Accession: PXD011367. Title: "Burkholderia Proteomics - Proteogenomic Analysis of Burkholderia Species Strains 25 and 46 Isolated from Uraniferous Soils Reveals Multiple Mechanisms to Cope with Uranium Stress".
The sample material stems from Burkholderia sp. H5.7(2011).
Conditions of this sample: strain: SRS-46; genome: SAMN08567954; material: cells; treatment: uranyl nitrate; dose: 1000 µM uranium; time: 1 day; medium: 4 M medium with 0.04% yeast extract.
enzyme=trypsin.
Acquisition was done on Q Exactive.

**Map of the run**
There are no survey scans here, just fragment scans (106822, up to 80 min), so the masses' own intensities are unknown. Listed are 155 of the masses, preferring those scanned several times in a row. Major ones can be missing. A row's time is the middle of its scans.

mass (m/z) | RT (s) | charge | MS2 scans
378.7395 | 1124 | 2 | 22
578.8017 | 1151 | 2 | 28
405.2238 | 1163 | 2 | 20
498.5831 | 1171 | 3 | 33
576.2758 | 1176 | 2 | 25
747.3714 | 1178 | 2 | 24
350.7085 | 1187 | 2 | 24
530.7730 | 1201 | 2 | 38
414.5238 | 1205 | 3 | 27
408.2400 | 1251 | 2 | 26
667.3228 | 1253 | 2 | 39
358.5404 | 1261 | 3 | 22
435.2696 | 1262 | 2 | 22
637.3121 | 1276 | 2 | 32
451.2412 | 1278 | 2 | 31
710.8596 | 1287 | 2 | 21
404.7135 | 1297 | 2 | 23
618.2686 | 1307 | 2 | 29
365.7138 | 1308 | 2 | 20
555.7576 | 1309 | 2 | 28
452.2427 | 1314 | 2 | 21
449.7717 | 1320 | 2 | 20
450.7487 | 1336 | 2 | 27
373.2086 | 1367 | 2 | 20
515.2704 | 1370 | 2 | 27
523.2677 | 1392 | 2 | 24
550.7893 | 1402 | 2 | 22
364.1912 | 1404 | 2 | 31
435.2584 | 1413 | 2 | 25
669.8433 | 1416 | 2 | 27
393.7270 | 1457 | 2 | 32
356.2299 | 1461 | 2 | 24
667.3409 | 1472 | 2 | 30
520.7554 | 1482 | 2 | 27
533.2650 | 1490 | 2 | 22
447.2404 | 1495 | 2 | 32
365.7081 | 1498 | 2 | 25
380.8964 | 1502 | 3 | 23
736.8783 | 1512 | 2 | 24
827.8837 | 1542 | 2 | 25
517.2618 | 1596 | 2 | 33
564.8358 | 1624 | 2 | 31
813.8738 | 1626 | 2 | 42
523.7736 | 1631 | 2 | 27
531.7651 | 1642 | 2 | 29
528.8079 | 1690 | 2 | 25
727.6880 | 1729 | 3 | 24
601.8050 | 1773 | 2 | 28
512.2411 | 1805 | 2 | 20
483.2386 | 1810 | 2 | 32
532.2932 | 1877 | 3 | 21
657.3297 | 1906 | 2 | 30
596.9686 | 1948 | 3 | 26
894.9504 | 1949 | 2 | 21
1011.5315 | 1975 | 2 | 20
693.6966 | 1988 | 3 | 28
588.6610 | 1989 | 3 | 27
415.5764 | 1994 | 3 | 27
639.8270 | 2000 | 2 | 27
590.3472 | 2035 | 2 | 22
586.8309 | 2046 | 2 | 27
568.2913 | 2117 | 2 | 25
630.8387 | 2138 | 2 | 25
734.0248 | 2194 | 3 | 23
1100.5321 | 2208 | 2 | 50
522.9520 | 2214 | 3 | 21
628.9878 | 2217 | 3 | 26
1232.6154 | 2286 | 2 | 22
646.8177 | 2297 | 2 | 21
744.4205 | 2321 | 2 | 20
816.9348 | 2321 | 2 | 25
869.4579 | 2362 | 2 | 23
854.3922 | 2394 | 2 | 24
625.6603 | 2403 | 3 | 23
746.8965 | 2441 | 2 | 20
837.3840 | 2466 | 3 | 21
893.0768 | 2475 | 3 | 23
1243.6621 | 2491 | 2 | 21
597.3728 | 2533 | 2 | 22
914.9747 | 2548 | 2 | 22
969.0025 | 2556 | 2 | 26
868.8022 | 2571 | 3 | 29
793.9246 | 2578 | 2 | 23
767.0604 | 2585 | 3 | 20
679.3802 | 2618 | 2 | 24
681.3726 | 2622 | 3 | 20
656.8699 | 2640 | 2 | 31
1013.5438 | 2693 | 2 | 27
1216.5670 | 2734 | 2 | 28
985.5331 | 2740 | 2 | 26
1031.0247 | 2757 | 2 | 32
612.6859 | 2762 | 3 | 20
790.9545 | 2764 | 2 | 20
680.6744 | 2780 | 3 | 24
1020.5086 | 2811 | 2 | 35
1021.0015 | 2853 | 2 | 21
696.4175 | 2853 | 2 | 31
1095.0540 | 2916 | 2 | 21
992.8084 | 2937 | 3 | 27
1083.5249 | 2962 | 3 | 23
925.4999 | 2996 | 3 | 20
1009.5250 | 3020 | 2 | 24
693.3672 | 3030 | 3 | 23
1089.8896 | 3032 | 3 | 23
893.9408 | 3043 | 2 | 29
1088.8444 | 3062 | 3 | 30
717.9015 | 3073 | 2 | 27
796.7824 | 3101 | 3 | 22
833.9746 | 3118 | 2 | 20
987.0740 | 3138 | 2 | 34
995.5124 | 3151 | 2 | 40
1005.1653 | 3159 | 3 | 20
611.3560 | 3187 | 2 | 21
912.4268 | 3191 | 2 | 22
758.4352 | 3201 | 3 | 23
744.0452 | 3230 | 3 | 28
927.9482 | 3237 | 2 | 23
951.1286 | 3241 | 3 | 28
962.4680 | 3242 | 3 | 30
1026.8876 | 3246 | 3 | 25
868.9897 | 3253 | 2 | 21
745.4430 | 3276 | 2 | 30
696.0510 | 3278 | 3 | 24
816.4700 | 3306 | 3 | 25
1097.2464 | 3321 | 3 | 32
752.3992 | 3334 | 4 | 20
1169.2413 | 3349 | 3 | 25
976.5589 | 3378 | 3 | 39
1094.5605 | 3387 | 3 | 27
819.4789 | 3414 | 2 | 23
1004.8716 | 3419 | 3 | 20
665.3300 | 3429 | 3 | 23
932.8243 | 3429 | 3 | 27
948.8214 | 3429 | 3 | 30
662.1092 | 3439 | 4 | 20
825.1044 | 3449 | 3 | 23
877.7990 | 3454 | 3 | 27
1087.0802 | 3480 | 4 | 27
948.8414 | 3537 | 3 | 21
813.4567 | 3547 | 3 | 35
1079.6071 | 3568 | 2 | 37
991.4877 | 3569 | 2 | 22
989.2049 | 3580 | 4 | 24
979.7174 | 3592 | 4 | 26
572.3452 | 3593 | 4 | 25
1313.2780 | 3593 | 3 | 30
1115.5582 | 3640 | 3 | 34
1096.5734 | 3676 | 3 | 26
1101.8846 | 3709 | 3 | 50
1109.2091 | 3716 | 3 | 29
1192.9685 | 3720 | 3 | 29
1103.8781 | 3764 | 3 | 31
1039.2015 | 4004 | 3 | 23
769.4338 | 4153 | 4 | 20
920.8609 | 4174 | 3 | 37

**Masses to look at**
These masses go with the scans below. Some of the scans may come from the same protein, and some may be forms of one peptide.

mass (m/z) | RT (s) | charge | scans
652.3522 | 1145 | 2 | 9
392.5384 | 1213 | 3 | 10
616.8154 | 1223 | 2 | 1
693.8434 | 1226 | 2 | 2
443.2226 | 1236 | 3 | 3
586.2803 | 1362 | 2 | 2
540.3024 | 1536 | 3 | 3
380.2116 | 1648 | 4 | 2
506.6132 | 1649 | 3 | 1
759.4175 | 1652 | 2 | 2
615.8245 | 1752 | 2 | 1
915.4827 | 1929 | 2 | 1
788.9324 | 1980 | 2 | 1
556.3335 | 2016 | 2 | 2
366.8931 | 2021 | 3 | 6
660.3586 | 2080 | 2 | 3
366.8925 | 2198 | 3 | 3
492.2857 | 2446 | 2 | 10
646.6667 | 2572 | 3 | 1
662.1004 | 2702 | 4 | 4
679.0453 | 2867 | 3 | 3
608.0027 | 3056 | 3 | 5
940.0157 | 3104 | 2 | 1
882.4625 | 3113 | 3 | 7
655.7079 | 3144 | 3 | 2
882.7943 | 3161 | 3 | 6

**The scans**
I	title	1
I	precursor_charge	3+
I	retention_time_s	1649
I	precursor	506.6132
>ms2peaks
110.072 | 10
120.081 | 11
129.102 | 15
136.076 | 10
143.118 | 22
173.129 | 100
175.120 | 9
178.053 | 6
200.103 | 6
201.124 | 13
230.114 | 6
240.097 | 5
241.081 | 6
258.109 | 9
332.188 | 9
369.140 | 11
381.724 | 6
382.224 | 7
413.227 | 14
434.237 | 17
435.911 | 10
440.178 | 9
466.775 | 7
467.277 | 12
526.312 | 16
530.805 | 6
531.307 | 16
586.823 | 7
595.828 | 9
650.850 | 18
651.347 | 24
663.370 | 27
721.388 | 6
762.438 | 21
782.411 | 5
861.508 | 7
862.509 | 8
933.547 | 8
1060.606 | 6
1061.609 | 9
Putative peptide: SIQEGAAVVHLHTR, 99%
Protein: a variant or close relative of Oxalate Biosynthetic Component A N-terminal domain-containing protein (WT26_26395, A0A1B4PZT2, Burkholderia cepacia)
Assignments:
110.07	immonium H
173.13	a2+
175.12	y1+
200.10	int GAA
201.12	b2+
230.11	int QE-CO
240.10	int QE-H2O
258.11	int QE
332.19	y5++
381.72	y6++
413.23	y3+
466.78	y8++
526.31	y4+
530.81	y10++
663.37	y5+
762.44	y6+
861.51	y7+
1060.61	y10+

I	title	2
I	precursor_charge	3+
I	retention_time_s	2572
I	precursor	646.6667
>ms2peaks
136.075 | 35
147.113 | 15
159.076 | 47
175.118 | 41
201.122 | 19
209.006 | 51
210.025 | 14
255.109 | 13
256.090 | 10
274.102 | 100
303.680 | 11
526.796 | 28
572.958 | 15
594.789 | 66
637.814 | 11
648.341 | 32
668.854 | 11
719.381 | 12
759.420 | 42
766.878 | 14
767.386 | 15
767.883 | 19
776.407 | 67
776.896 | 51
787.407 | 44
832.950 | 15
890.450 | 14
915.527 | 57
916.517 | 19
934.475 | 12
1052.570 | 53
Putative peptide: TGDINTFHHGITEILNR, 99%
Protein: Acyltransferase family protein (DM43_3339, A0AA88Z1T6, Burkholderia cepacia)
Assignments:
159.08	b2+
175.12	y1+
256.09	b3-H2O+
274.10	b3+
526.80	y9++
668.85	y11++
719.38	y12++
767.39	y13-H2O++
767.88	y13-NH3++
776.41	y13++
832.95	y14++
890.45	y15++
915.53	y8+
1052.57	y9+

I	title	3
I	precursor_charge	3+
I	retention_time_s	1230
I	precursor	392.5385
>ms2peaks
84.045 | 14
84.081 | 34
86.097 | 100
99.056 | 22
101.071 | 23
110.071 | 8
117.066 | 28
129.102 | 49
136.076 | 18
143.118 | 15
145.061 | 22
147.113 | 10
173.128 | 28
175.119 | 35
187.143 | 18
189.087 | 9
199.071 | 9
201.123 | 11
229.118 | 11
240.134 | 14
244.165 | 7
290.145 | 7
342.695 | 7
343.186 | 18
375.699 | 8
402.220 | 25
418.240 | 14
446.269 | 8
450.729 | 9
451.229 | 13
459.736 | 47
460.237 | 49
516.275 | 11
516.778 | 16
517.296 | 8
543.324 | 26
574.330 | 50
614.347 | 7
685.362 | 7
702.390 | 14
Putative peptide: GSLDTQGVKDR, 99%
Protein: Small ribosomal subunit protein uS12 (rpsL, A0A081V0Z1, Burkholderia cepacia)
Assignments:
84.05	immonium Q-NH3
84.08	immonium K-NH3
86.10	immonium L/I
101.07	immonium Q
117.07	a2+
145.06	b2+
173.13	int SL-CO
175.12	y1+
201.12	int SL
229.12	int LD
240.13	b3-H2O+
290.15	y2+
342.70	y6-H2O++
343.19	y6-NH3++
402.22	y7++
418.24	y3+
450.73	y8-H2O++
459.74	y8++
460.24	y8++ isotope
516.28	y9++
574.33	y5+
685.36	y6-NH3+
702.39	y6+

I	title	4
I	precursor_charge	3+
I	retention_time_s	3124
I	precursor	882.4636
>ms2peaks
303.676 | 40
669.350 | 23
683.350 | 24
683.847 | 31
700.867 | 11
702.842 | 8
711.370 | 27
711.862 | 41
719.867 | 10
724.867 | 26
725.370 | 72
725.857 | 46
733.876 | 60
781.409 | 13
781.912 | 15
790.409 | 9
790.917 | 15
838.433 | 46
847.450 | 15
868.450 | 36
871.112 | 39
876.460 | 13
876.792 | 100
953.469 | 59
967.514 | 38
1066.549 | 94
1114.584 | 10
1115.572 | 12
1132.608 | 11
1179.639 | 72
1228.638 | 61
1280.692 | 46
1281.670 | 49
Putative peptide: VGTRPEVEVFNHTIIDNATTLYR, 90%
Protein: Oxalate Biosynthetic Component A N-terminal domain-containing protein (WT26_26395, A0A1B4PZT2, Burkholderia cepacia)
Assignments:
683.35	b12++
683.85	b12++ isotope
700.87	y12-NH3++
724.87	b13-H2O++
725.37	b13-NH3++
733.88	b13++
781.41	b14-H2O++
781.91	b14-NH3++
790.41	b14++
790.92	b14++ isotope
838.43	y7+
868.45	b8+
876.46	p-H2O+++
876.79	p-NH3+++
953.47	y8+
967.51	b9+
1066.55	y9+
1114.58	b10+
1179.64	y10+
1228.64	b11+
1280.69	y11+

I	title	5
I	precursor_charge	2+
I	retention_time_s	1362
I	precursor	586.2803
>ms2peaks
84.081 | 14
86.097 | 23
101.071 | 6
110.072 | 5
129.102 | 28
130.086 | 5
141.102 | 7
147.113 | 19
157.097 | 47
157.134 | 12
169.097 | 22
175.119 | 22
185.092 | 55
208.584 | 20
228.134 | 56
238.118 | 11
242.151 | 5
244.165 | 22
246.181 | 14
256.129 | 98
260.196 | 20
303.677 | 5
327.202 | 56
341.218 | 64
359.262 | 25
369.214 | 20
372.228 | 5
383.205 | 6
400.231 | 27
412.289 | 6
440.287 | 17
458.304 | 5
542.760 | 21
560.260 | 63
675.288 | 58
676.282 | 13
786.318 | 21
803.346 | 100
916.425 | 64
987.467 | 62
Putative peptide: SPALQDC(+57.02)PQR, 99%
Protein: Small ribosomal subunit protein uS12 (rpsL, A0A081V0Z1, Burkholderia cepacia)
Assignments:
86.10	immonium L/I
101.07	immonium Q
141.10	int PA-CO
157.10	a2+
169.10	int PA
175.12	y1+
185.09	b2+
228.13	a3+
238.12	b3-H2O+
242.15	int LQ
256.13	b3+
341.22	a4+
369.21	b4+
383.21	y3-NH3+
400.23	y3+
542.76	y9++
560.26	y4+
675.29	y5+
786.32	y6-NH3+
803.35	y6+
916.43	y7+
987.47	y8+

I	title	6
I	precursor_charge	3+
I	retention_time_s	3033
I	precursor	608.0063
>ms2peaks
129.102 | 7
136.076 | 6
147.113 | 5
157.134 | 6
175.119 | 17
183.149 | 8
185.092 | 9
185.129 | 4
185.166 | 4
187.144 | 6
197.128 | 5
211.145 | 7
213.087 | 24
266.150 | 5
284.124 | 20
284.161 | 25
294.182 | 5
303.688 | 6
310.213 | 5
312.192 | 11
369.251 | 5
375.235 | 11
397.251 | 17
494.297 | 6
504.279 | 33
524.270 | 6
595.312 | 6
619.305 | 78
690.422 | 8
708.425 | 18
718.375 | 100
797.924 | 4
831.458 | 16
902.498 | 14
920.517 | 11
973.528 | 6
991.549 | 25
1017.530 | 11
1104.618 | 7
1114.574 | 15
Putative peptide: SPVLPITPDAIVDETVR, 98%
Protein: Oxalate Biosynthetic Component A N-terminal domain-containing protein (WT26_26395, A0A1B4PZT2, Burkholderia cepacia)
Assignments:
157.13	int AI-CO
175.12	y1+
183.15	int LP-CO
185.09	b2+
185.13	int AI
197.13	int PV
211.15	int LP
213.09	int PD
266.15	b3-H2O+
284.12	int PDA
284.16	b3+
294.18	int PIT-H2O
310.21	int PVL
312.19	int PIT
369.25	a4+
375.24	y3+
397.25	b4+
494.30	b5+
504.28	y4+
524.27	int PITPD
595.31	int PITPDA
619.31	y5+
690.42	b7-H2O+
708.43	b7+
718.38	y6+
831.46	y7+
902.50	y8+
920.52	b9+
973.53	b10-H2O+
991.55	b10+
1017.53	y9+
1104.62	b11+
1114.57	y10+

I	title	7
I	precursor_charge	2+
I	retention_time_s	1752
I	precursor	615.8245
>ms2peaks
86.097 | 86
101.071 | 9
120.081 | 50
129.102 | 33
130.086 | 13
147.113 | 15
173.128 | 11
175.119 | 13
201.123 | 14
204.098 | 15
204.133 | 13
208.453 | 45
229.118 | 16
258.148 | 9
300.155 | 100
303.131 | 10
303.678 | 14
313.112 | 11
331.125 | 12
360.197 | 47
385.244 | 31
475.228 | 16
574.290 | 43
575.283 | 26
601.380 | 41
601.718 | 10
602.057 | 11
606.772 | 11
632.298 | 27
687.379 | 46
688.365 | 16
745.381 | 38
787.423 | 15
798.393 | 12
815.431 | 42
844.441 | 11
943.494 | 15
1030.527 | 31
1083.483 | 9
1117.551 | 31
Putative peptide: ISSGAQLVDGAGR, 99%
Protein: Aerotaxis receptor Aer (WJ68_12705, A0ABD4E111, Burkholderia ubonensis)
Assignments:
86.10	immonium L/I
101.07	immonium Q
173.13	a2+
175.12	y1+
201.12	b2+
303.13	int SSGA
360.20	y4+
475.23	y5+
574.29	y6+
687.38	y7+
815.43	y8+
943.49	y10+
1030.53	y11+
1117.55	y12+

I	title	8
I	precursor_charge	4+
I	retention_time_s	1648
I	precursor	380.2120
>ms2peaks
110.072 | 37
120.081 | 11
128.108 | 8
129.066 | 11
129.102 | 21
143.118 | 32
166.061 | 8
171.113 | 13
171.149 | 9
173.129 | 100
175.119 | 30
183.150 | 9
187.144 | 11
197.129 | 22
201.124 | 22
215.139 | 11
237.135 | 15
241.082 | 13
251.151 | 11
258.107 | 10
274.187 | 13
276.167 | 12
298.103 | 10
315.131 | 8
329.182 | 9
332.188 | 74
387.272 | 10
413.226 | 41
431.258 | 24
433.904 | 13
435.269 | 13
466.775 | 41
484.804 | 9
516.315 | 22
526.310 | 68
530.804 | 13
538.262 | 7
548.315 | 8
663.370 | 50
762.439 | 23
Same neutral mass as scan 1, in a different charge state and at about the same time. The peaks in common include that scan's y1+, y3+, y4+, y5+, y5++, y6+, y8++ and y10++.
Putative peptide: SIQEGAAVVHLHTR, 99%
Protein: a variant or close relative of Oxalate Biosynthetic Component A N-terminal domain-containing protein (WT26_26395, A0A1B4PZT2, Burkholderia cepacia)
Assignments:
110.07	immonium H
129.07	int GA
143.12	int AV-CO
171.11	int AV
173.13	a2+
175.12	y1+
201.12	b2+
237.14	int VH
251.15	int HL
258.11	int QE
276.17	y2+
315.13	int QEG
329.18	b3+
332.19	y5++
413.23	y3+
431.26	y7++
466.78	y8++
526.31	y4+
530.80	y10++
663.37	y5+
762.44	y6+

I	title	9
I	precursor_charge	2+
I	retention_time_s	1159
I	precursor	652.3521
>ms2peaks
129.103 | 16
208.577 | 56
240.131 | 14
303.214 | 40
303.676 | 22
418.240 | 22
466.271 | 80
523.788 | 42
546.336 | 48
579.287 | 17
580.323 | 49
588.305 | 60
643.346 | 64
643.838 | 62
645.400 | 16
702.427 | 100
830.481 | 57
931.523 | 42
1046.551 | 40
Against scan 3, this peptide measures about 128.10 Da heavier. Moved by the same mass: scan 3's y1+ to 303.21 (y2+ here), y2+ to 418.24 (y3+ here), y3+ to 546.34 (y4+ here), y5+ to 702.43 (y6+ here), y6+ to 830.48 (y7+ here).
Putative peptide: GSLDTQGVKDRK, 99%
Protein: Small ribosomal subunit protein uS12 (rpsL, A0A081V0Z1, Burkholderia cepacia)
Assignments:
129.10	y1-H2O+
240.13	b3-H2O+
303.21	y2+
418.24	y3+
466.27	y8++
523.79	y9++
546.34	y4+
580.32	y10++
643.35	p-H2O++
643.84	p-NH3++
645.40	y5+
702.43	y6+
830.48	y7+
931.52	y8+
1046.55	y9+

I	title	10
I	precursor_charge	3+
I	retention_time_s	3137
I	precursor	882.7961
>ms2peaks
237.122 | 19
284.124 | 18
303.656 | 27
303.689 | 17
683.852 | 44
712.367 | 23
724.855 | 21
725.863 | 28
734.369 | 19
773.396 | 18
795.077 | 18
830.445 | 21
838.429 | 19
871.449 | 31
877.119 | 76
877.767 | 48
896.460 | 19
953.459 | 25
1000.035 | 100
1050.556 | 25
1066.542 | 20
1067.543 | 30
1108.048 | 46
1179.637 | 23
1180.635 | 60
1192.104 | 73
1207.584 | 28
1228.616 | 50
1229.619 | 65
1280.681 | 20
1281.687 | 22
Relative to scan 4, the neutral mass is about 1.00 Da heavier. Recurring here: that scan's y7+, y8+, y9+, y10+ and y11+. Moved by the same mass, divided by the ion's charge: scan 4's b11+ to 1229.62, b12++ to 683.85, b13++ to 734.37.
Putative peptide: VGTRPEVEVFN(+0.98)HTIIDNATTLYR, 75% or none of these, 25%
Protein: Oxalate Biosynthetic Component A N-terminal domain-containing protein (WT26_26395, A0A1B4PZT2, Burkholderia cepacia), if the peptide is right
Assignments:
683.85	b12++
725.86	b13-NH3++
734.37	b13++
838.43	y7+
877.12	p-NH3+++
896.46	b16-NH3++
953.46	y8+
1066.54	y9+
1108.05	y19-H2O++
1179.64	y10+
1229.62	b11+
1280.68	y11+
1281.69	y11+ isotope

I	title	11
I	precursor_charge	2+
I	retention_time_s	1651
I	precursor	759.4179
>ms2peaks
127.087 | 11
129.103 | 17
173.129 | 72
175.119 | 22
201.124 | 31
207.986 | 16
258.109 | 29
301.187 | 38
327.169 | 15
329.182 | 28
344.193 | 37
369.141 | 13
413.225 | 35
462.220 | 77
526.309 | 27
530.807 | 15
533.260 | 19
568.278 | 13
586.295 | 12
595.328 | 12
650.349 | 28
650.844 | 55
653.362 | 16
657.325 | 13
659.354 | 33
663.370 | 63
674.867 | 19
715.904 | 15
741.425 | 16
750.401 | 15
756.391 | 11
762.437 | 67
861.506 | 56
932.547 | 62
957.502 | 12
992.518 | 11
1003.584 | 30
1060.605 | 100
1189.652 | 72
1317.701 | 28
Same neutral mass as scan 8, at another charge and at about the same time. Shared peaks include that scan's b2+, b3+, y1+, y3+, y4+, y5+, y6+ and y10++.
Putative peptide: SIQEGAAVVHLHTR, 99%
Protein: a variant or close relative of Oxalate Biosynthetic Component A N-terminal domain-containing protein (WT26_26395, A0A1B4PZT2, Burkholderia cepacia)
Assignments:
173.13	a2+
175.12	y1+
201.12	b2+
258.11	int QE
301.19	a3+
329.18	b3+
413.23	y3+
526.31	y4+
530.81	y10++
568.28	b6-H2O+
586.30	b6+
595.33	y11++
650.35	y12-H2O++
650.84	y12-NH3++
657.33	b7+
659.35	y12++
663.37	y5+
715.90	y13++
750.40	p-H2O++
756.39	b8+
762.44	y6+
861.51	y7+
932.55	y8+
992.52	b10+
1003.58	y9+
1060.61	y10+
1189.65	y11+
1317.70	y12+

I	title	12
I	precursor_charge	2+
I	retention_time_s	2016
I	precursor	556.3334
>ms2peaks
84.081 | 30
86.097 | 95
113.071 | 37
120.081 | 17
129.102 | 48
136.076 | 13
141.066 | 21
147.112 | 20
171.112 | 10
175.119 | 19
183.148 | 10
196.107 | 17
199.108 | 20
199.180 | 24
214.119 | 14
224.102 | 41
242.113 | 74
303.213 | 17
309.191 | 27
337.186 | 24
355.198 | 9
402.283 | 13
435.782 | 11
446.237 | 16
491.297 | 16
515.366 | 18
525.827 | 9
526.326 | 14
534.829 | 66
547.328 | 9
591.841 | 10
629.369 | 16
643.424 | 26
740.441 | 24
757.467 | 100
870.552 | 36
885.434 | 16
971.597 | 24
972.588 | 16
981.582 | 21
Putative peptide: (+43.01)-PTINQLVRK, 75% or none of these, 25%
Protein: Small ribosomal subunit protein uS12 (rpsL, A0A081V0Z1, Burkholderia cepacia), if the peptide is right
Assignments:
84.08	immonium K-NH3
86.10	immonium L/I
113.07	a1+
129.10	y1-H2O+
141.07	b1+
147.11	y1+
214.12	a2+
224.10	b2-H2O+
242.11	b2+
303.21	y2+
337.19	b3-H2O+
355.20	b3+
402.28	y3+
435.78	y7++
515.37	y4+
547.33	p-H2O++
643.42	y5+
740.44	y6-NH3+
757.47	y6+
870.55	y7+
971.60	y8+

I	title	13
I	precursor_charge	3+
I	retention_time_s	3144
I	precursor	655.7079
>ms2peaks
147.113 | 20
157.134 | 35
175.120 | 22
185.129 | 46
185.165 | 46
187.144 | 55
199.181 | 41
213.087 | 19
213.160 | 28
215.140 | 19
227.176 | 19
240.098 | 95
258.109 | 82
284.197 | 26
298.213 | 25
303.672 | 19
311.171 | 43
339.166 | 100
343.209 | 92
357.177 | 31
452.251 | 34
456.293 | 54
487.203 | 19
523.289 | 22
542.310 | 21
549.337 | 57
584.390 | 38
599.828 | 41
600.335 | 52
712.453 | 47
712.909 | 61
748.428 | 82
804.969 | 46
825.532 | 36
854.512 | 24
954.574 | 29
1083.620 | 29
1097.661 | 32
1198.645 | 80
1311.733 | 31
Putative peptide: EQVLALIDEEIQKLPAR, 99%
Protein: RNA polymerase sigma factor, sigma-70 family protein (DM43_5077, A0AA88Z4N5, Burkholderia cepacia)
Assignments:
157.13	int LA-CO
175.12	y1+
185.13	int LA
185.17	int VL-CO
199.18	int LI-CO
213.16	int VL
227.18	int LI
240.10	b2-H2O+
258.11	b2+
284.20	int VLA
298.21	int LAL
339.17	b3-H2O+
343.21	y3+
357.18	b3+
452.25	b4-H2O+
456.29	y4+
487.20	int IDEE
523.29	b5-H2O+
542.31	y9++
584.39	y5+
599.83	y10++
600.34	y10++ isotope
712.45	y6+
712.91	y12++
748.43	y13++
804.97	y14++
825.53	y7+
854.51	y15++
954.57	y8+
1083.62	y9+
1198.65	y10+
1311.73	y11+

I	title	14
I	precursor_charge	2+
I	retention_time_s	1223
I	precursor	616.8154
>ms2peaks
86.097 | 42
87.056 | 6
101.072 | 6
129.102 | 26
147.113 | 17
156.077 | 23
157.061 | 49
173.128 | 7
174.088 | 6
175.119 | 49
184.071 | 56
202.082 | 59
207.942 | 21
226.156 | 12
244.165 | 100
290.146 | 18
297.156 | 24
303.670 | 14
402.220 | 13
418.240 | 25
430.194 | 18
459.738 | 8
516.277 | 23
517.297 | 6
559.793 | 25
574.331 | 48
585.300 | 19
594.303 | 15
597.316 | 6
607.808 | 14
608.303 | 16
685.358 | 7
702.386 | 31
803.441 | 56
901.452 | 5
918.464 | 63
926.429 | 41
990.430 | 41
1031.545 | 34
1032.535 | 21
Against scan 3, the neutral mass is about 57.02 Da heavier. The peaks in common include scan 3's y1+, y2+, y3+, y5+, y6+, y7++, y8++ and y9++. Moved by the same mass: that scan's b2+ to 202.08.
Putative peptide: (+57.02)-GSLDTQGVKDR, 90%
Protein: Small ribosomal subunit protein uS12 (rpsL, A0A081V0Z1, Burkholderia cepacia)
Assignments:
86.10	immonium L/I
87.06	a1+
101.07	immonium Q
174.09	a2+
175.12	y1+
184.07	b2-H2O+
202.08	b2+
290.15	y2+
297.16	b3-H2O+
402.22	y7++
418.24	y3+
430.19	b4+
459.74	y8++
516.28	y9++
559.79	y10++
574.33	y5+
607.81	p-H2O++
608.30	p-NH3++
685.36	y6-NH3+
702.39	y6+
803.44	y7+
918.46	y8+
1031.55	y9+

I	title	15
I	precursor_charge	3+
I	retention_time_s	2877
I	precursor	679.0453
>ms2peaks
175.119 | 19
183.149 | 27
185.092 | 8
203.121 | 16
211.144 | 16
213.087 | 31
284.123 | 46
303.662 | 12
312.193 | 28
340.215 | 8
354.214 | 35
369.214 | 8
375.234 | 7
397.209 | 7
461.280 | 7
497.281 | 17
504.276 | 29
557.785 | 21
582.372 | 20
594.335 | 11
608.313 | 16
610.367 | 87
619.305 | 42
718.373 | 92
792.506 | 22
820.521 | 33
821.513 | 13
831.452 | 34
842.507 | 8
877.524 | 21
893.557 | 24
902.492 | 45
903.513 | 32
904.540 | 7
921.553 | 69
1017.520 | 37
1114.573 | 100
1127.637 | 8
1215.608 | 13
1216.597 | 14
Compared with scan 6, this peptide measures about 213.12 Da heavier. Shared peaks include that scan's y3+, y4+, y5+, y6+, y7+, y8+, y9+ and y10+. Shifted by that mass: that scan's b3+ to 497.28 (b5+ here), b4+ to 610.37 (b6+ here), b7+ to 921.55 (b9+ here).
Putative peptide: GRSPVLPITPDAIVDETVR, 99%
Protein: Oxalate Biosynthetic Component A N-terminal domain-containing protein (WT26_26395, A0A1B4PZT2, Burkholderia cepacia)
Assignments:
175.12	y1+
183.15	int LP-CO
185.09	int SP
211.14	int LP
213.09	int PD
284.12	int PDA
312.19	int PIT
354.21	b7++
375.23	y3+
397.21	int PDAI
461.28	b9++
497.28	b5+
504.28	y4+
557.79	y10++
582.37	a6+
608.31	y11++
610.37	b6+
619.31	y5+
718.37	y6+
831.45	y7+
893.56	a9+
902.49	y8+
921.55	b9+
1017.52	y9+
1114.57	y10+
1215.61	y11+

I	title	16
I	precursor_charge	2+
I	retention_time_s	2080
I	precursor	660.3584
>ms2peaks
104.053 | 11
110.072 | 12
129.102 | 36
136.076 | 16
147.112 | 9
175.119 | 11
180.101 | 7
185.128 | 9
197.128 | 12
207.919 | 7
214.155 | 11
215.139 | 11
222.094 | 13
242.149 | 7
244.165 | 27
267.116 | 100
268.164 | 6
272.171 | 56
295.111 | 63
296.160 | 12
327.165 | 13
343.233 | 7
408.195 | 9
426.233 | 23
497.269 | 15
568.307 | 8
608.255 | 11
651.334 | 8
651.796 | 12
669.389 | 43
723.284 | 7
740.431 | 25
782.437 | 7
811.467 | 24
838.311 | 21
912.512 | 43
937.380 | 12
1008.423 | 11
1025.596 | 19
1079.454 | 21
Putative peptide: MYITAAPTGAVPK, 99%
Protein: Oxalate Biosynthetic Component A N-terminal domain-containing protein (WT26_26395, A0A1B4PZT2, Burkholderia cepacia)
Assignments:
104.05	immonium M
129.10	y1-H2O+
136.08	immonium Y
147.11	y1+
197.13	int VP
215.14	int IT
244.17	y2+
267.12	a2+
268.16	int AVP
295.11	b2+
327.17	int APTG
343.23	y3+
408.20	b3+
426.23	int PTGAV
669.39	y7+
740.43	y8+
811.47	y9+
912.51	y10+
1025.60	y11+

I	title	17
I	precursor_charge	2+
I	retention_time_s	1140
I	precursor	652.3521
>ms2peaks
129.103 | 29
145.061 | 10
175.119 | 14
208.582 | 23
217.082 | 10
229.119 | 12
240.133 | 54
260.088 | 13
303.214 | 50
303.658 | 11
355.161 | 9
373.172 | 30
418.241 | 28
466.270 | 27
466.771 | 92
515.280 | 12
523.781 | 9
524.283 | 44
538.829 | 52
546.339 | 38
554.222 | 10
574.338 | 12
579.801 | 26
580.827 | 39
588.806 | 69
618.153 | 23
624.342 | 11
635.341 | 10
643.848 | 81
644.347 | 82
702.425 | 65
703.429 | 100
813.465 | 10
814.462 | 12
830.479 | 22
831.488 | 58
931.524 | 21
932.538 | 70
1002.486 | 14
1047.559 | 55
Same precursor as scan 9 and at about the same time. Recurring here: that scan's y2+, y3+, y4+, y6+, y7+, y8+, y8++ and y9++.
Putative peptide: GSLDTQGVKDRK, 99%
Protein: Small ribosomal subunit protein uS12 (rpsL, A0A081V0Z1, Burkholderia cepacia)
Assignments:
129.10	y1-H2O+
145.06	b2+
240.13	b3-H2O+
303.21	y2+
355.16	b4-H2O+
373.17	b4+
418.24	y3+
466.27	y8++
523.78	y9++
546.34	y4+
702.43	y6+
813.47	y7-NH3+
830.48	y7+
931.52	y8+

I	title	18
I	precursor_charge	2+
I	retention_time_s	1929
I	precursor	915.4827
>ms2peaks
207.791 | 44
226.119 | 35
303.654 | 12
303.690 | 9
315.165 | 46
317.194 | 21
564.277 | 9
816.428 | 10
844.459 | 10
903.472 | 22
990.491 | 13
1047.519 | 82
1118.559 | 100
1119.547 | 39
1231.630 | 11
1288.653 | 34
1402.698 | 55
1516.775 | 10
Putative peptide: unassigned

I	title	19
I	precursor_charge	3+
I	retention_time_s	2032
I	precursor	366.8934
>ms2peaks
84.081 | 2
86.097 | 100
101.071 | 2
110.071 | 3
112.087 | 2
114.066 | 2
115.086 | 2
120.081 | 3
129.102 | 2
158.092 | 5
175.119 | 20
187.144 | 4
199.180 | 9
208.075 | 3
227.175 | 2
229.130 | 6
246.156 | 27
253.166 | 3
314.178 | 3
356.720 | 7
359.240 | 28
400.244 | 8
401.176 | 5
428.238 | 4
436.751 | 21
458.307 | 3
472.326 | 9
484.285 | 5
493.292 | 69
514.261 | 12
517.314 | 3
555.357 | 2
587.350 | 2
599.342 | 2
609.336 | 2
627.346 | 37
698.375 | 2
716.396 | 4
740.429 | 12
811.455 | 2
Putative peptide: ILREDLLAR, 99%
Protein: a variant or close relative of Oxalate Biosynthetic Component A N-terminal domain-containing protein (WT26_26395, A0A1B4PZT2, Burkholderia cepacia)
Assignments:
86.10	immonium L/I
112.09	immonium R-NH3
158.09	y1-NH3+
175.12	y1+
199.18	a2+
227.18	b2+
229.13	y2-NH3+
246.16	y2+
314.18	b5++
359.24	y3+
401.18	int RED
428.24	y7-NH3++
436.75	y7++
472.33	y4+
484.29	y8-H2O++
493.29	y8++
514.26	int LRED
587.35	y5+
609.34	b5-H2O+
627.35	b5+
716.40	y6+
740.43	b6+

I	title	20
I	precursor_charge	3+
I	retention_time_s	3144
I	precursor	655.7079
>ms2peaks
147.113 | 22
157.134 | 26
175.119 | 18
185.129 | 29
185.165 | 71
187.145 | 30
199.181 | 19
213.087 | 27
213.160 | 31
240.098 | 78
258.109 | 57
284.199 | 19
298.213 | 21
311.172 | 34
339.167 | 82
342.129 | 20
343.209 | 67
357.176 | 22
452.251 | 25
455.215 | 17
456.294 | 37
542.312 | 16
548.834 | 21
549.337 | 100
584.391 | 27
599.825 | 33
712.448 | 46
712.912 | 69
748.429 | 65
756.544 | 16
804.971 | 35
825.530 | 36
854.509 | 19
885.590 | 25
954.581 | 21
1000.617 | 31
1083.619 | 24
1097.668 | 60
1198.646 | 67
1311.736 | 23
Same precursor as scan 13 and at about the same time. Shared peaks include scan 13's y9++, y10+, y10++, y11+, y12++, y13++, y14++ and y15++.
Putative peptide: EQVLALIDEEIQKLPAR, 99%
Protein: RNA polymerase sigma factor, sigma-70 family protein (DM43_5077, A0AA88Z4N5, Burkholderia cepacia)
Assignments:
157.13	int LA-CO
175.12	y1+
185.13	int LA
185.17	int VL-CO
213.16	int VL
240.10	b2-H2O+
258.11	b2+
284.20	int VLA
298.21	int LAL
339.17	b3-H2O+
343.21	y3+
357.18	b3+
452.25	b4-H2O+
456.29	y4+
542.31	y9++
584.39	y5+
599.83	y10++
712.45	y6+
712.91	y12++
748.43	y13++
804.97	y14++
825.53	y7+
854.51	y15++
954.58	y8+
1083.62	y9+
1198.65	y10+
1311.74	y11+

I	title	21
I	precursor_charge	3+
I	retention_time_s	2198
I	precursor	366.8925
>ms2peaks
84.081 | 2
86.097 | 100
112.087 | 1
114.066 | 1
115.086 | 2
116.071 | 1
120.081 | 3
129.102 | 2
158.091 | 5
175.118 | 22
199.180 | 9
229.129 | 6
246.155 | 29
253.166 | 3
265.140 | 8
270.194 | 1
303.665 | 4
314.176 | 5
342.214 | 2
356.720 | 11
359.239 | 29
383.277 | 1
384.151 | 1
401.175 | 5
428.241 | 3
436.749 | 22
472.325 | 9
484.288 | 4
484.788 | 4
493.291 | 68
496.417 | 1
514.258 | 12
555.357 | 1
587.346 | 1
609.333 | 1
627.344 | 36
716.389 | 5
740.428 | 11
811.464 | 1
Same precursor as scan 19, but 3 min later. The peaks in common include that scan's y1+, y2+, y3+, y4+, y5+, y6+, y7++ and y8++.
Putative peptide: ILREDLLAR, 99%
Protein: a variant or close relative of Oxalate Biosynthetic Component A N-terminal domain-containing protein (WT26_26395, A0A1B4PZT2, Burkholderia cepacia)
Assignments:
86.10	immonium L/I
112.09	immonium R-NH3
158.09	y1-NH3+
175.12	y1+
199.18	a2+
229.13	y2-NH3+
246.16	y2+
270.19	int LR
314.18	b5++
342.21	y3-NH3+
359.24	y3+
383.28	b3+
401.18	int RED
428.24	y7-NH3++
436.75	y7++
472.33	y4+
484.29	y8-H2O++
484.79	y8-H2O++ isotope
493.29	y8++
514.26	int LRED
587.35	y5+
609.33	b5-H2O+
627.34	b5+
716.39	y6+
740.43	b6+

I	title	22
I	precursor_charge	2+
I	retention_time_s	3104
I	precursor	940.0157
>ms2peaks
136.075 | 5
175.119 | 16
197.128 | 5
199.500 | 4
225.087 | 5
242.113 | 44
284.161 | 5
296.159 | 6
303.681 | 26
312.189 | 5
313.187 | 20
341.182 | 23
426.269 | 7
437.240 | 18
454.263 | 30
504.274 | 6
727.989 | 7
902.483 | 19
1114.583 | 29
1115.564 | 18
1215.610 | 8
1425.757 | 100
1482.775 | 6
Relative to scan 6, this peptide measures about 57.02 Da heavier. The peaks in common include scan 6's y1+, y4+, y8+ and y10+. Moved by the same mass: scan 6's b2+ to 242.11, b3+ to 341.18, b4+ to 454.26.
Putative peptide: (+57.02)-SPVLPITPDAIVDETVR, 65% or none of these, 35%
Protein: Oxalate Biosynthetic Component A N-terminal domain-containing protein (WT26_26395, A0A1B4PZT2, Burkholderia cepacia), if the peptide is right
Assignments:
175.12	y1+
197.13	int PV
242.11	b2+
312.19	int PIT
313.19	a3+
341.18	b3+
426.27	a4+
454.26	b4+
504.27	y4+
902.48	y8+
1114.58	y10+
1215.61	y11+
1425.76	y13+

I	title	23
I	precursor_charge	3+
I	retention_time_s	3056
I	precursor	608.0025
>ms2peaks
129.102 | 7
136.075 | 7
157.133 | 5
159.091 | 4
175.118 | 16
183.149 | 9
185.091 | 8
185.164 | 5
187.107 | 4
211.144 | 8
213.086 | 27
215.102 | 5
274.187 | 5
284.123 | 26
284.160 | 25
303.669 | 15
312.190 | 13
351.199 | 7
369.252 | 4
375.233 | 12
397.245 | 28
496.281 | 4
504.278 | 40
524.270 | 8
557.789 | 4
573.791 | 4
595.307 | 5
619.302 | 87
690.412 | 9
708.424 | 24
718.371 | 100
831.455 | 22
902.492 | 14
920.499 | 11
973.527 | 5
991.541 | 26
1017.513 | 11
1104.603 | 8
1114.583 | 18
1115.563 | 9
Same precursor as scan 6 and at about the same time. Shared peaks include scan 6's y1+, y3+, y4+, y5+, y6+, y7+, y8+ and y9+.
Putative peptide: SPVLPITPDAIVDETVR, 99%
Protein: Oxalate Biosynthetic Component A N-terminal domain-containing protein (WT26_26395, A0A1B4PZT2, Burkholderia cepacia)
Assignments:
175.12	y1+
183.15	int LP-CO
185.09	b2+
187.11	int VD-CO
211.14	int LP
213.09	int PD
215.10	int VD
274.19	y2+
284.12	int PDA
284.16	b3+
312.19	int PIT
375.23	y3+
397.25	b4+
504.28	y4+
524.27	int PITPD
557.79	y10++
595.31	int PITPDA
619.30	y5+
690.41	b7-H2O+
708.42	b7+
718.37	y6+
831.46	y7+
902.49	y8+
920.50	b9+
973.53	b10-H2O+
991.54	b10+
1017.51	y9+

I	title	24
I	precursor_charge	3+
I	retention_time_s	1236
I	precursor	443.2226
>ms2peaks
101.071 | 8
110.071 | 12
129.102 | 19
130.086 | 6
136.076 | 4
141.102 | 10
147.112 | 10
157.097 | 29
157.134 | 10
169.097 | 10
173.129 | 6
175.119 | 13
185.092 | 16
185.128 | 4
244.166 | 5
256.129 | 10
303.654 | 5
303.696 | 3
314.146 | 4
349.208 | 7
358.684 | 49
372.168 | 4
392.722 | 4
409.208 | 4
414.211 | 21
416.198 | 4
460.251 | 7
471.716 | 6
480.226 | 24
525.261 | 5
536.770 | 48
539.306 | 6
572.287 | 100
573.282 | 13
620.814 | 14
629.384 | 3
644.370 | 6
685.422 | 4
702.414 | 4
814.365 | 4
Compared with scan 5, the neutral mass is about 156.10 Da heavier. The peaks in common include that scan's b2+, b3+ and y1+. Moved by the same mass, divided by the ion's charge: that scan's y9++ to 620.81 (y10++ here).
Putative peptide: SPALQDC(+57.02)PQRR, 99%
Protein: Small ribosomal subunit protein uS12 (rpsL, A0A081V0Z1, Burkholderia cepacia)
Assignments:
101.07	immonium Q
141.10	int PA-CO
157.10	a2+
157.13	int AL-CO
169.10	int PA
175.12	y1+
185.09	b2+
185.13	int AL
256.13	b3+
358.68	y5++
414.21	y10+++
416.20	y6++
471.72	y7-NH3++
480.23	y7++
536.77	y8++
539.31	y4-NH3+
572.29	y9++
620.81	y10++
814.37	y6-NH3+

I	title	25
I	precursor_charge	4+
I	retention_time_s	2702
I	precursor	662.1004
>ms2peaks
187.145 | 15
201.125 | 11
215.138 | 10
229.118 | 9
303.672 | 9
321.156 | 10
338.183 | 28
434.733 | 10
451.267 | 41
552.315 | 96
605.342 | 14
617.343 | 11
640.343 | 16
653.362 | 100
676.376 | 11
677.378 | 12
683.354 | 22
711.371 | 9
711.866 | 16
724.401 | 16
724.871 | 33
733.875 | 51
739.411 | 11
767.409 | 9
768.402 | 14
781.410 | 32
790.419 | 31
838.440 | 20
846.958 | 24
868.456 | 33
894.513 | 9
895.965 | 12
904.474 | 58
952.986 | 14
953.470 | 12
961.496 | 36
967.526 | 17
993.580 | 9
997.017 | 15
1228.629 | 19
The same neutral mass as scan 4, at another charge, but 7 min earlier. Shared peaks include scan 4's b8+, b9+, b11+, b12++, b13++, b14++, y7+ and y8+.
Putative peptide: VGTRPEVEVFNHTIIDNATTLYR, 99%
Protein: Oxalate Biosynthetic Component A N-terminal domain-containing protein (WT26_26395, A0A1B4PZT2, Burkholderia cepacia)
Assignments:
187.15	int TI-CO
201.13	int EV-CO
215.14	int TI
229.12	int EV
321.16	y2-NH3+
338.18	y2+
434.73	b8++
451.27	y3+
552.32	y4+
640.34	b6+
653.36	y5+
683.35	b12++
724.40	y6+
724.87	b13-H2O++
733.88	b13++
739.41	b7+
781.41	b14-H2O++
790.42	b14++
838.44	y7+
846.96	b15++
868.46	b8+
895.97	b16-NH3++
904.47	b16++
952.99	b17-NH3++
953.47	y8+
961.50	b17++
967.53	b9+
997.02	b18++
1228.63	b11+

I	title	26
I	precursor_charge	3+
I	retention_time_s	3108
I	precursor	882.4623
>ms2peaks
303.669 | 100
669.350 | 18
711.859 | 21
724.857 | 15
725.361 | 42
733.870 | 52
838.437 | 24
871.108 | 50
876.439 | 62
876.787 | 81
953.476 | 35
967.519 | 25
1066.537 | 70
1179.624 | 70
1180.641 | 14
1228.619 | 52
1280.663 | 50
Same precursor as scan 4 and at about the same time. The peaks in common include scan 4's b9+, b11+, b13++, y7+, y8+, y9+, y10+ and y11+.
Putative peptide: VGTRPEVEVFNHTIIDNATTLYR, 90%
Protein: Oxalate Biosynthetic Component A N-terminal domain-containing protein (WT26_26395, A0A1B4PZT2, Burkholderia cepacia)
Assignments:
724.86	b13-H2O++
725.36	b13-NH3++
733.87	b13++
838.44	y7+
876.44	p-H2O+++
876.79	p-NH3+++
953.48	y8+
967.52	b9+
1066.54	y9+
1179.62	y10+
1228.62	b11+
1280.66	y11+

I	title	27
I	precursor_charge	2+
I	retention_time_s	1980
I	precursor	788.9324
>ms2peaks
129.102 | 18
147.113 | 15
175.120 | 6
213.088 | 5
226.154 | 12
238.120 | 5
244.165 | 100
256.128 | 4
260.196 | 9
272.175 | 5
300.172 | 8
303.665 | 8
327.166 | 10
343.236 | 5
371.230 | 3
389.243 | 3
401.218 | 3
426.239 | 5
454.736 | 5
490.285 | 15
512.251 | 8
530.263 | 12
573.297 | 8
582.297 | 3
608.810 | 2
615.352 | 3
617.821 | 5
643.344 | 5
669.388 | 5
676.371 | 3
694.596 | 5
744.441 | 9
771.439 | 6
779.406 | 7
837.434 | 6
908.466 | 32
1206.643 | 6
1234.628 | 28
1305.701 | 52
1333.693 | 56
Against scan 16, the neutral mass is about 257.15 Da heavier. The peaks in common include scan 16's y1+, y2+, y3+ and y7+.
Putative peptide: TRMYITAAPTGAVPK, 90%
Protein: Oxalate Biosynthetic Component A N-terminal domain-containing protein (WT26_26395, A0A1B4PZT2, Burkholderia cepacia)
Assignments:
129.10	y1-H2O+
147.11	y1+
226.15	y2-H2O+
238.12	int PTG-H2O
244.17	y2+
256.13	int PTG
327.17	int APTG
343.24	y3+
454.74	b8++
573.30	b11-H2O++
582.30	b11++
608.81	b12-H2O++
617.82	b12++
669.39	y7+
837.43	b7+
908.47	b8+
1234.63	b12+
1305.70	a13+
1333.69	b13+

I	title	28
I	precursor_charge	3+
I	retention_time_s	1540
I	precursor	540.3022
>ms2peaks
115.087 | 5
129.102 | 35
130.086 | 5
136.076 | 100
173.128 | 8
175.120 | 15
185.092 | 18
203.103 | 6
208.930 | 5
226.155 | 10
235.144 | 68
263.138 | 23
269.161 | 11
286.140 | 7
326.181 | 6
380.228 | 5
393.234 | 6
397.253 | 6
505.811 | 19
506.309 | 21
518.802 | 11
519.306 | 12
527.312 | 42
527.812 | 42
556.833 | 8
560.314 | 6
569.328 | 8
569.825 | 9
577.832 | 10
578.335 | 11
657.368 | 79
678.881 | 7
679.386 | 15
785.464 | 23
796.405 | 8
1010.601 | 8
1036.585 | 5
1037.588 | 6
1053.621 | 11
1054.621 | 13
Putative peptide: VYTTTPK(+43.01)KPNSALR, 90%
Protein: Small ribosomal subunit protein uS12 (rpsL, A0A081V0Z1, Burkholderia cepacia)
Assignments:
136.08	immonium Y
175.12	y1+
185.09	int TT-H2O
203.10	int TT
226.16	int KP
235.14	a2+
263.14	b2+
269.16	int PK(+43.01)
393.23	y7++
397.25	int PK(+43.01)K
518.80	y9-NH3++
519.31	y9-NH3++ isotope
527.31	y9++
527.81	y9++ isotope
560.31	y5+
569.33	y10-NH3++
569.83	y10-NH3++ isotope
577.83	y10++
578.34	y10++ isotope
657.37	y6+
678.88	y12++
785.46	y7+
1036.59	y9-NH3+
1037.59	y9-NH3+ isotope
1053.62	y9+
1054.62	y9+ isotope

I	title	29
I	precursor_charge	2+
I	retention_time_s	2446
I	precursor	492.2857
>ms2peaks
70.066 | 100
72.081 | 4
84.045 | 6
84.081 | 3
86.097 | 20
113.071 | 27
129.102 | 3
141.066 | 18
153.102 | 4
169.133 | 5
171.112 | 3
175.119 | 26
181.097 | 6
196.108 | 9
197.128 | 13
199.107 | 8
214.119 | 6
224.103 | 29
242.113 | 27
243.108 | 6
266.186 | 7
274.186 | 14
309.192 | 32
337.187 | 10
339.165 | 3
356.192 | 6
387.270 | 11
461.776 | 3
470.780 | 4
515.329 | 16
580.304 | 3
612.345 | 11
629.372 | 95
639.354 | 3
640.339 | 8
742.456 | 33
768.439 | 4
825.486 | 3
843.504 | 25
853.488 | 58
Putative peptide: (+43.01)-PTINQLVR, 80% or none of these, 20%
Protein: Small ribosomal subunit protein uS12 (rpsL, A0A081V0Z1, Burkholderia cepacia), if the peptide is right
Assignments:
70.07	immonium P
72.08	immonium V
84.05	immonium Q-NH3
86.10	immonium L/I
113.07	a1+
141.07	b1+
175.12	y1+
214.12	a2+
224.10	b2-H2O+
242.11	b2+
243.11	int NQ
274.19	y2+
337.19	b3-H2O+
356.19	int INQ
387.27	y3+
515.33	y4+
612.35	y5-NH3+
629.37	y5+
742.46	y6+
825.49	y7-H2O+
843.50	y7+

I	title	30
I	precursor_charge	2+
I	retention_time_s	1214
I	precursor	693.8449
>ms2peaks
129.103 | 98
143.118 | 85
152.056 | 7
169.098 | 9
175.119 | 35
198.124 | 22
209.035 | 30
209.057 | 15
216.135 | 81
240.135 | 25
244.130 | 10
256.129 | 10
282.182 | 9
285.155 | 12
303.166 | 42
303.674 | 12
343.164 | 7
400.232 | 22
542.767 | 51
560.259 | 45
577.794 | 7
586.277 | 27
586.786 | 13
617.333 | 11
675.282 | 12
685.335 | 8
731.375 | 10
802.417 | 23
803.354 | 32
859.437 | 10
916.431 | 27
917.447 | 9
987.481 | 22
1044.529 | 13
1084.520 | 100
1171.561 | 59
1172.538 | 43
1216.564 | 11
Relative to scan 5, this peptide measures about 215.13 Da heavier. The peaks in common include scan 5's y1+, y3+, y4+, y5+, y6+, y7+ and y8+.
Putative peptide: SKSPALQDC(+57.02)PQR, 99%
Protein: Small ribosomal subunit protein uS12 (rpsL, A0A081V0Z1, Burkholderia cepacia)
Assignments:
169.10	int PA
175.12	y1+
198.12	b2-H2O+
216.14	b2+
256.13	int SPA
282.18	int PAL
285.16	b3-H2O+
303.17	b3+
400.23	y3+
542.77	b10++
560.26	y4+
586.28	y10++
675.28	y5+
685.34	p-NH3++
803.35	y6+
916.43	y7+
987.48	y8+
1084.52	b10+
1171.56	y10+

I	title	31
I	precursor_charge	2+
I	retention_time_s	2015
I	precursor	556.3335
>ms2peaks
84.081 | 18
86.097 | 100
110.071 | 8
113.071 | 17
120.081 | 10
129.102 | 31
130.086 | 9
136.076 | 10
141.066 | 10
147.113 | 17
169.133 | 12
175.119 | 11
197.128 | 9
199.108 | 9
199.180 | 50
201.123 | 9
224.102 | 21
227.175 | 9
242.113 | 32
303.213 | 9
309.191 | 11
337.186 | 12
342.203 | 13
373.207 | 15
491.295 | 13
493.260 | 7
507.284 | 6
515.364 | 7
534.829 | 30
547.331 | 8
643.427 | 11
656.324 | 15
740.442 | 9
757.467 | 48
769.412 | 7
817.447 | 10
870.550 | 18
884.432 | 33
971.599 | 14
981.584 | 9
Putative peptide: (+43.01)-PTINQLVRK, 75% or none of these, 25%
Protein: Small ribosomal subunit protein uS12 (rpsL, A0A081V0Z1, Burkholderia cepacia), if the peptide is right
Assignments:
84.08	immonium K-NH3
86.10	immonium L/I
113.07	a1+
129.10	y1-H2O+
130.09	y1-NH3+
141.07	b1+
147.11	y1+
224.10	b2-H2O+
242.11	b2+
303.21	y2+
337.19	b3-H2O+
515.36	y4+
547.33	p-H2O++
643.43	y5+
740.44	y6-NH3+
757.47	y6+
870.55	y7+
971.60	y8+

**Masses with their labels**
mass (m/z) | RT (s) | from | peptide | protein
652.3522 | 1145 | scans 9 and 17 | GSLDTQGVKDRK | rpsL
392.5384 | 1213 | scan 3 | GSLDTQGVKDR | rpsL
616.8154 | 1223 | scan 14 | (+57.02)-GSLDTQGVKDR | rpsL
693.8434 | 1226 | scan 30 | SKSPALQDC(+57.02)PQR | rpsL
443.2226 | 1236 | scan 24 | SPALQDC(+57.02)PQRR | rpsL
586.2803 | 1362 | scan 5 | SPALQDC(+57.02)PQR | rpsL
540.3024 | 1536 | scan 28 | VYTTTPK(+43.01)KPNSALR | rpsL
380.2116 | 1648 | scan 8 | SIQEGAAVVHLHTR | a variant or close relative of Oxalate Biosynthetic Component A N-terminal domain-containing protein (A0A1B4PZT2)
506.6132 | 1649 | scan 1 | SIQEGAAVVHLHTR | a variant or close relative of Oxalate Biosynthetic Component A N-terminal domain-containing protein (A0A1B4PZT2)
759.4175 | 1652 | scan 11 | SIQEGAAVVHLHTR | a variant or close relative of Oxalate Biosynthetic Component A N-terminal domain-containing protein (A0A1B4PZT2)
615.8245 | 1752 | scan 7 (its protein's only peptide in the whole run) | ISSGAQLVDGAGR | Aerotaxis receptor Aer (A0ABD4E111) (rests on one peptide)
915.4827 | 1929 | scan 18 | unknown | -
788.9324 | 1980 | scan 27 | TRMYITAAPTGAVPK | Oxalate Biosynthetic Component A N-terminal domain-containing protein (A0A1B4PZT2)
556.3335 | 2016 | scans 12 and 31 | (+43.01)-PTINQLVRK (uncertain) | rpsL, if the peptide is right
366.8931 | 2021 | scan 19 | ILREDLLAR | a variant or close relative of Oxalate Biosynthetic Component A N-terminal domain-containing protein (A0A1B4PZT2)
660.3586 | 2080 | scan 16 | MYITAAPTGAVPK | Oxalate Biosynthetic Component A N-terminal domain-containing protein (A0A1B4PZT2)
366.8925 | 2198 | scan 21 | ILREDLLAR | a variant or close relative of Oxalate Biosynthetic Component A N-terminal domain-containing protein (A0A1B4PZT2)
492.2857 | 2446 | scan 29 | (+43.01)-PTINQLVR (uncertain) | rpsL, if the peptide is right
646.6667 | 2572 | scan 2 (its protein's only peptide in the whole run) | TGDINTFHHGITEILNR | Acyltransferase family protein (A0AA88Z1T6) (rests on one peptide)
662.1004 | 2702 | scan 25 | VGTRPEVEVFNHTIIDNATTLYR | Oxalate Biosynthetic Component A N-terminal domain-containing protein (A0A1B4PZT2)
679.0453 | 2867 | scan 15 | GRSPVLPITPDAIVDETVR | Oxalate Biosynthetic Component A N-terminal domain-containing protein (A0A1B4PZT2)
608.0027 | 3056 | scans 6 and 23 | SPVLPITPDAIVDETVR | Oxalate Biosynthetic Component A N-terminal domain-containing protein (A0A1B4PZT2)
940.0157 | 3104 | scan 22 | (+57.02)-SPVLPITPDAIVDETVR (uncertain) | Oxalate Biosynthetic Component A N-terminal domain-containing protein (A0A1B4PZT2), if the peptide is right
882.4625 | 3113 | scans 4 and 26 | VGTRPEVEVFNHTIIDNATTLYR | Oxalate Biosynthetic Component A N-terminal domain-containing protein (A0A1B4PZT2)
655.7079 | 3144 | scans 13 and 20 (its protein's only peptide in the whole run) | EQVLALIDEEIQKLPAR | RNA polymerase sigma factor, sigma-70 family protein (A0AA88Z4N5) (rests on one peptide)
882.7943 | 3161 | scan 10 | VGTRPEVEVFN(+0.98)HTIIDNATTLYR (uncertain) | Oxalate Biosynthetic Component A N-terminal domain-containing protein (A0A1B4PZT2), if the peptide is right

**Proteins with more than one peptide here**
- Scans 1, 4, 6, 8, 11, 15, 16, 19, 21, 23, 25, 26 and 27: 7 peptides of Oxalate Biosynthetic Component A N-terminal domain-containing protein (WT26_26395, A0A1B4PZT2, Burkholderia cepacia) or of its close relatives. Scans 10 and 22 may belong here too.
- Scans 3, 5, 9, 14, 17, 24, 28 and 30: 6 peptides of Small ribosomal subunit protein uS12 (rpsL, A0A081V0Z1, Burkholderia cepacia). These scans cover residues 19-31, 37-50 and 100-111 of its 126 residues. Scans 12, 29 and 31 may belong here too.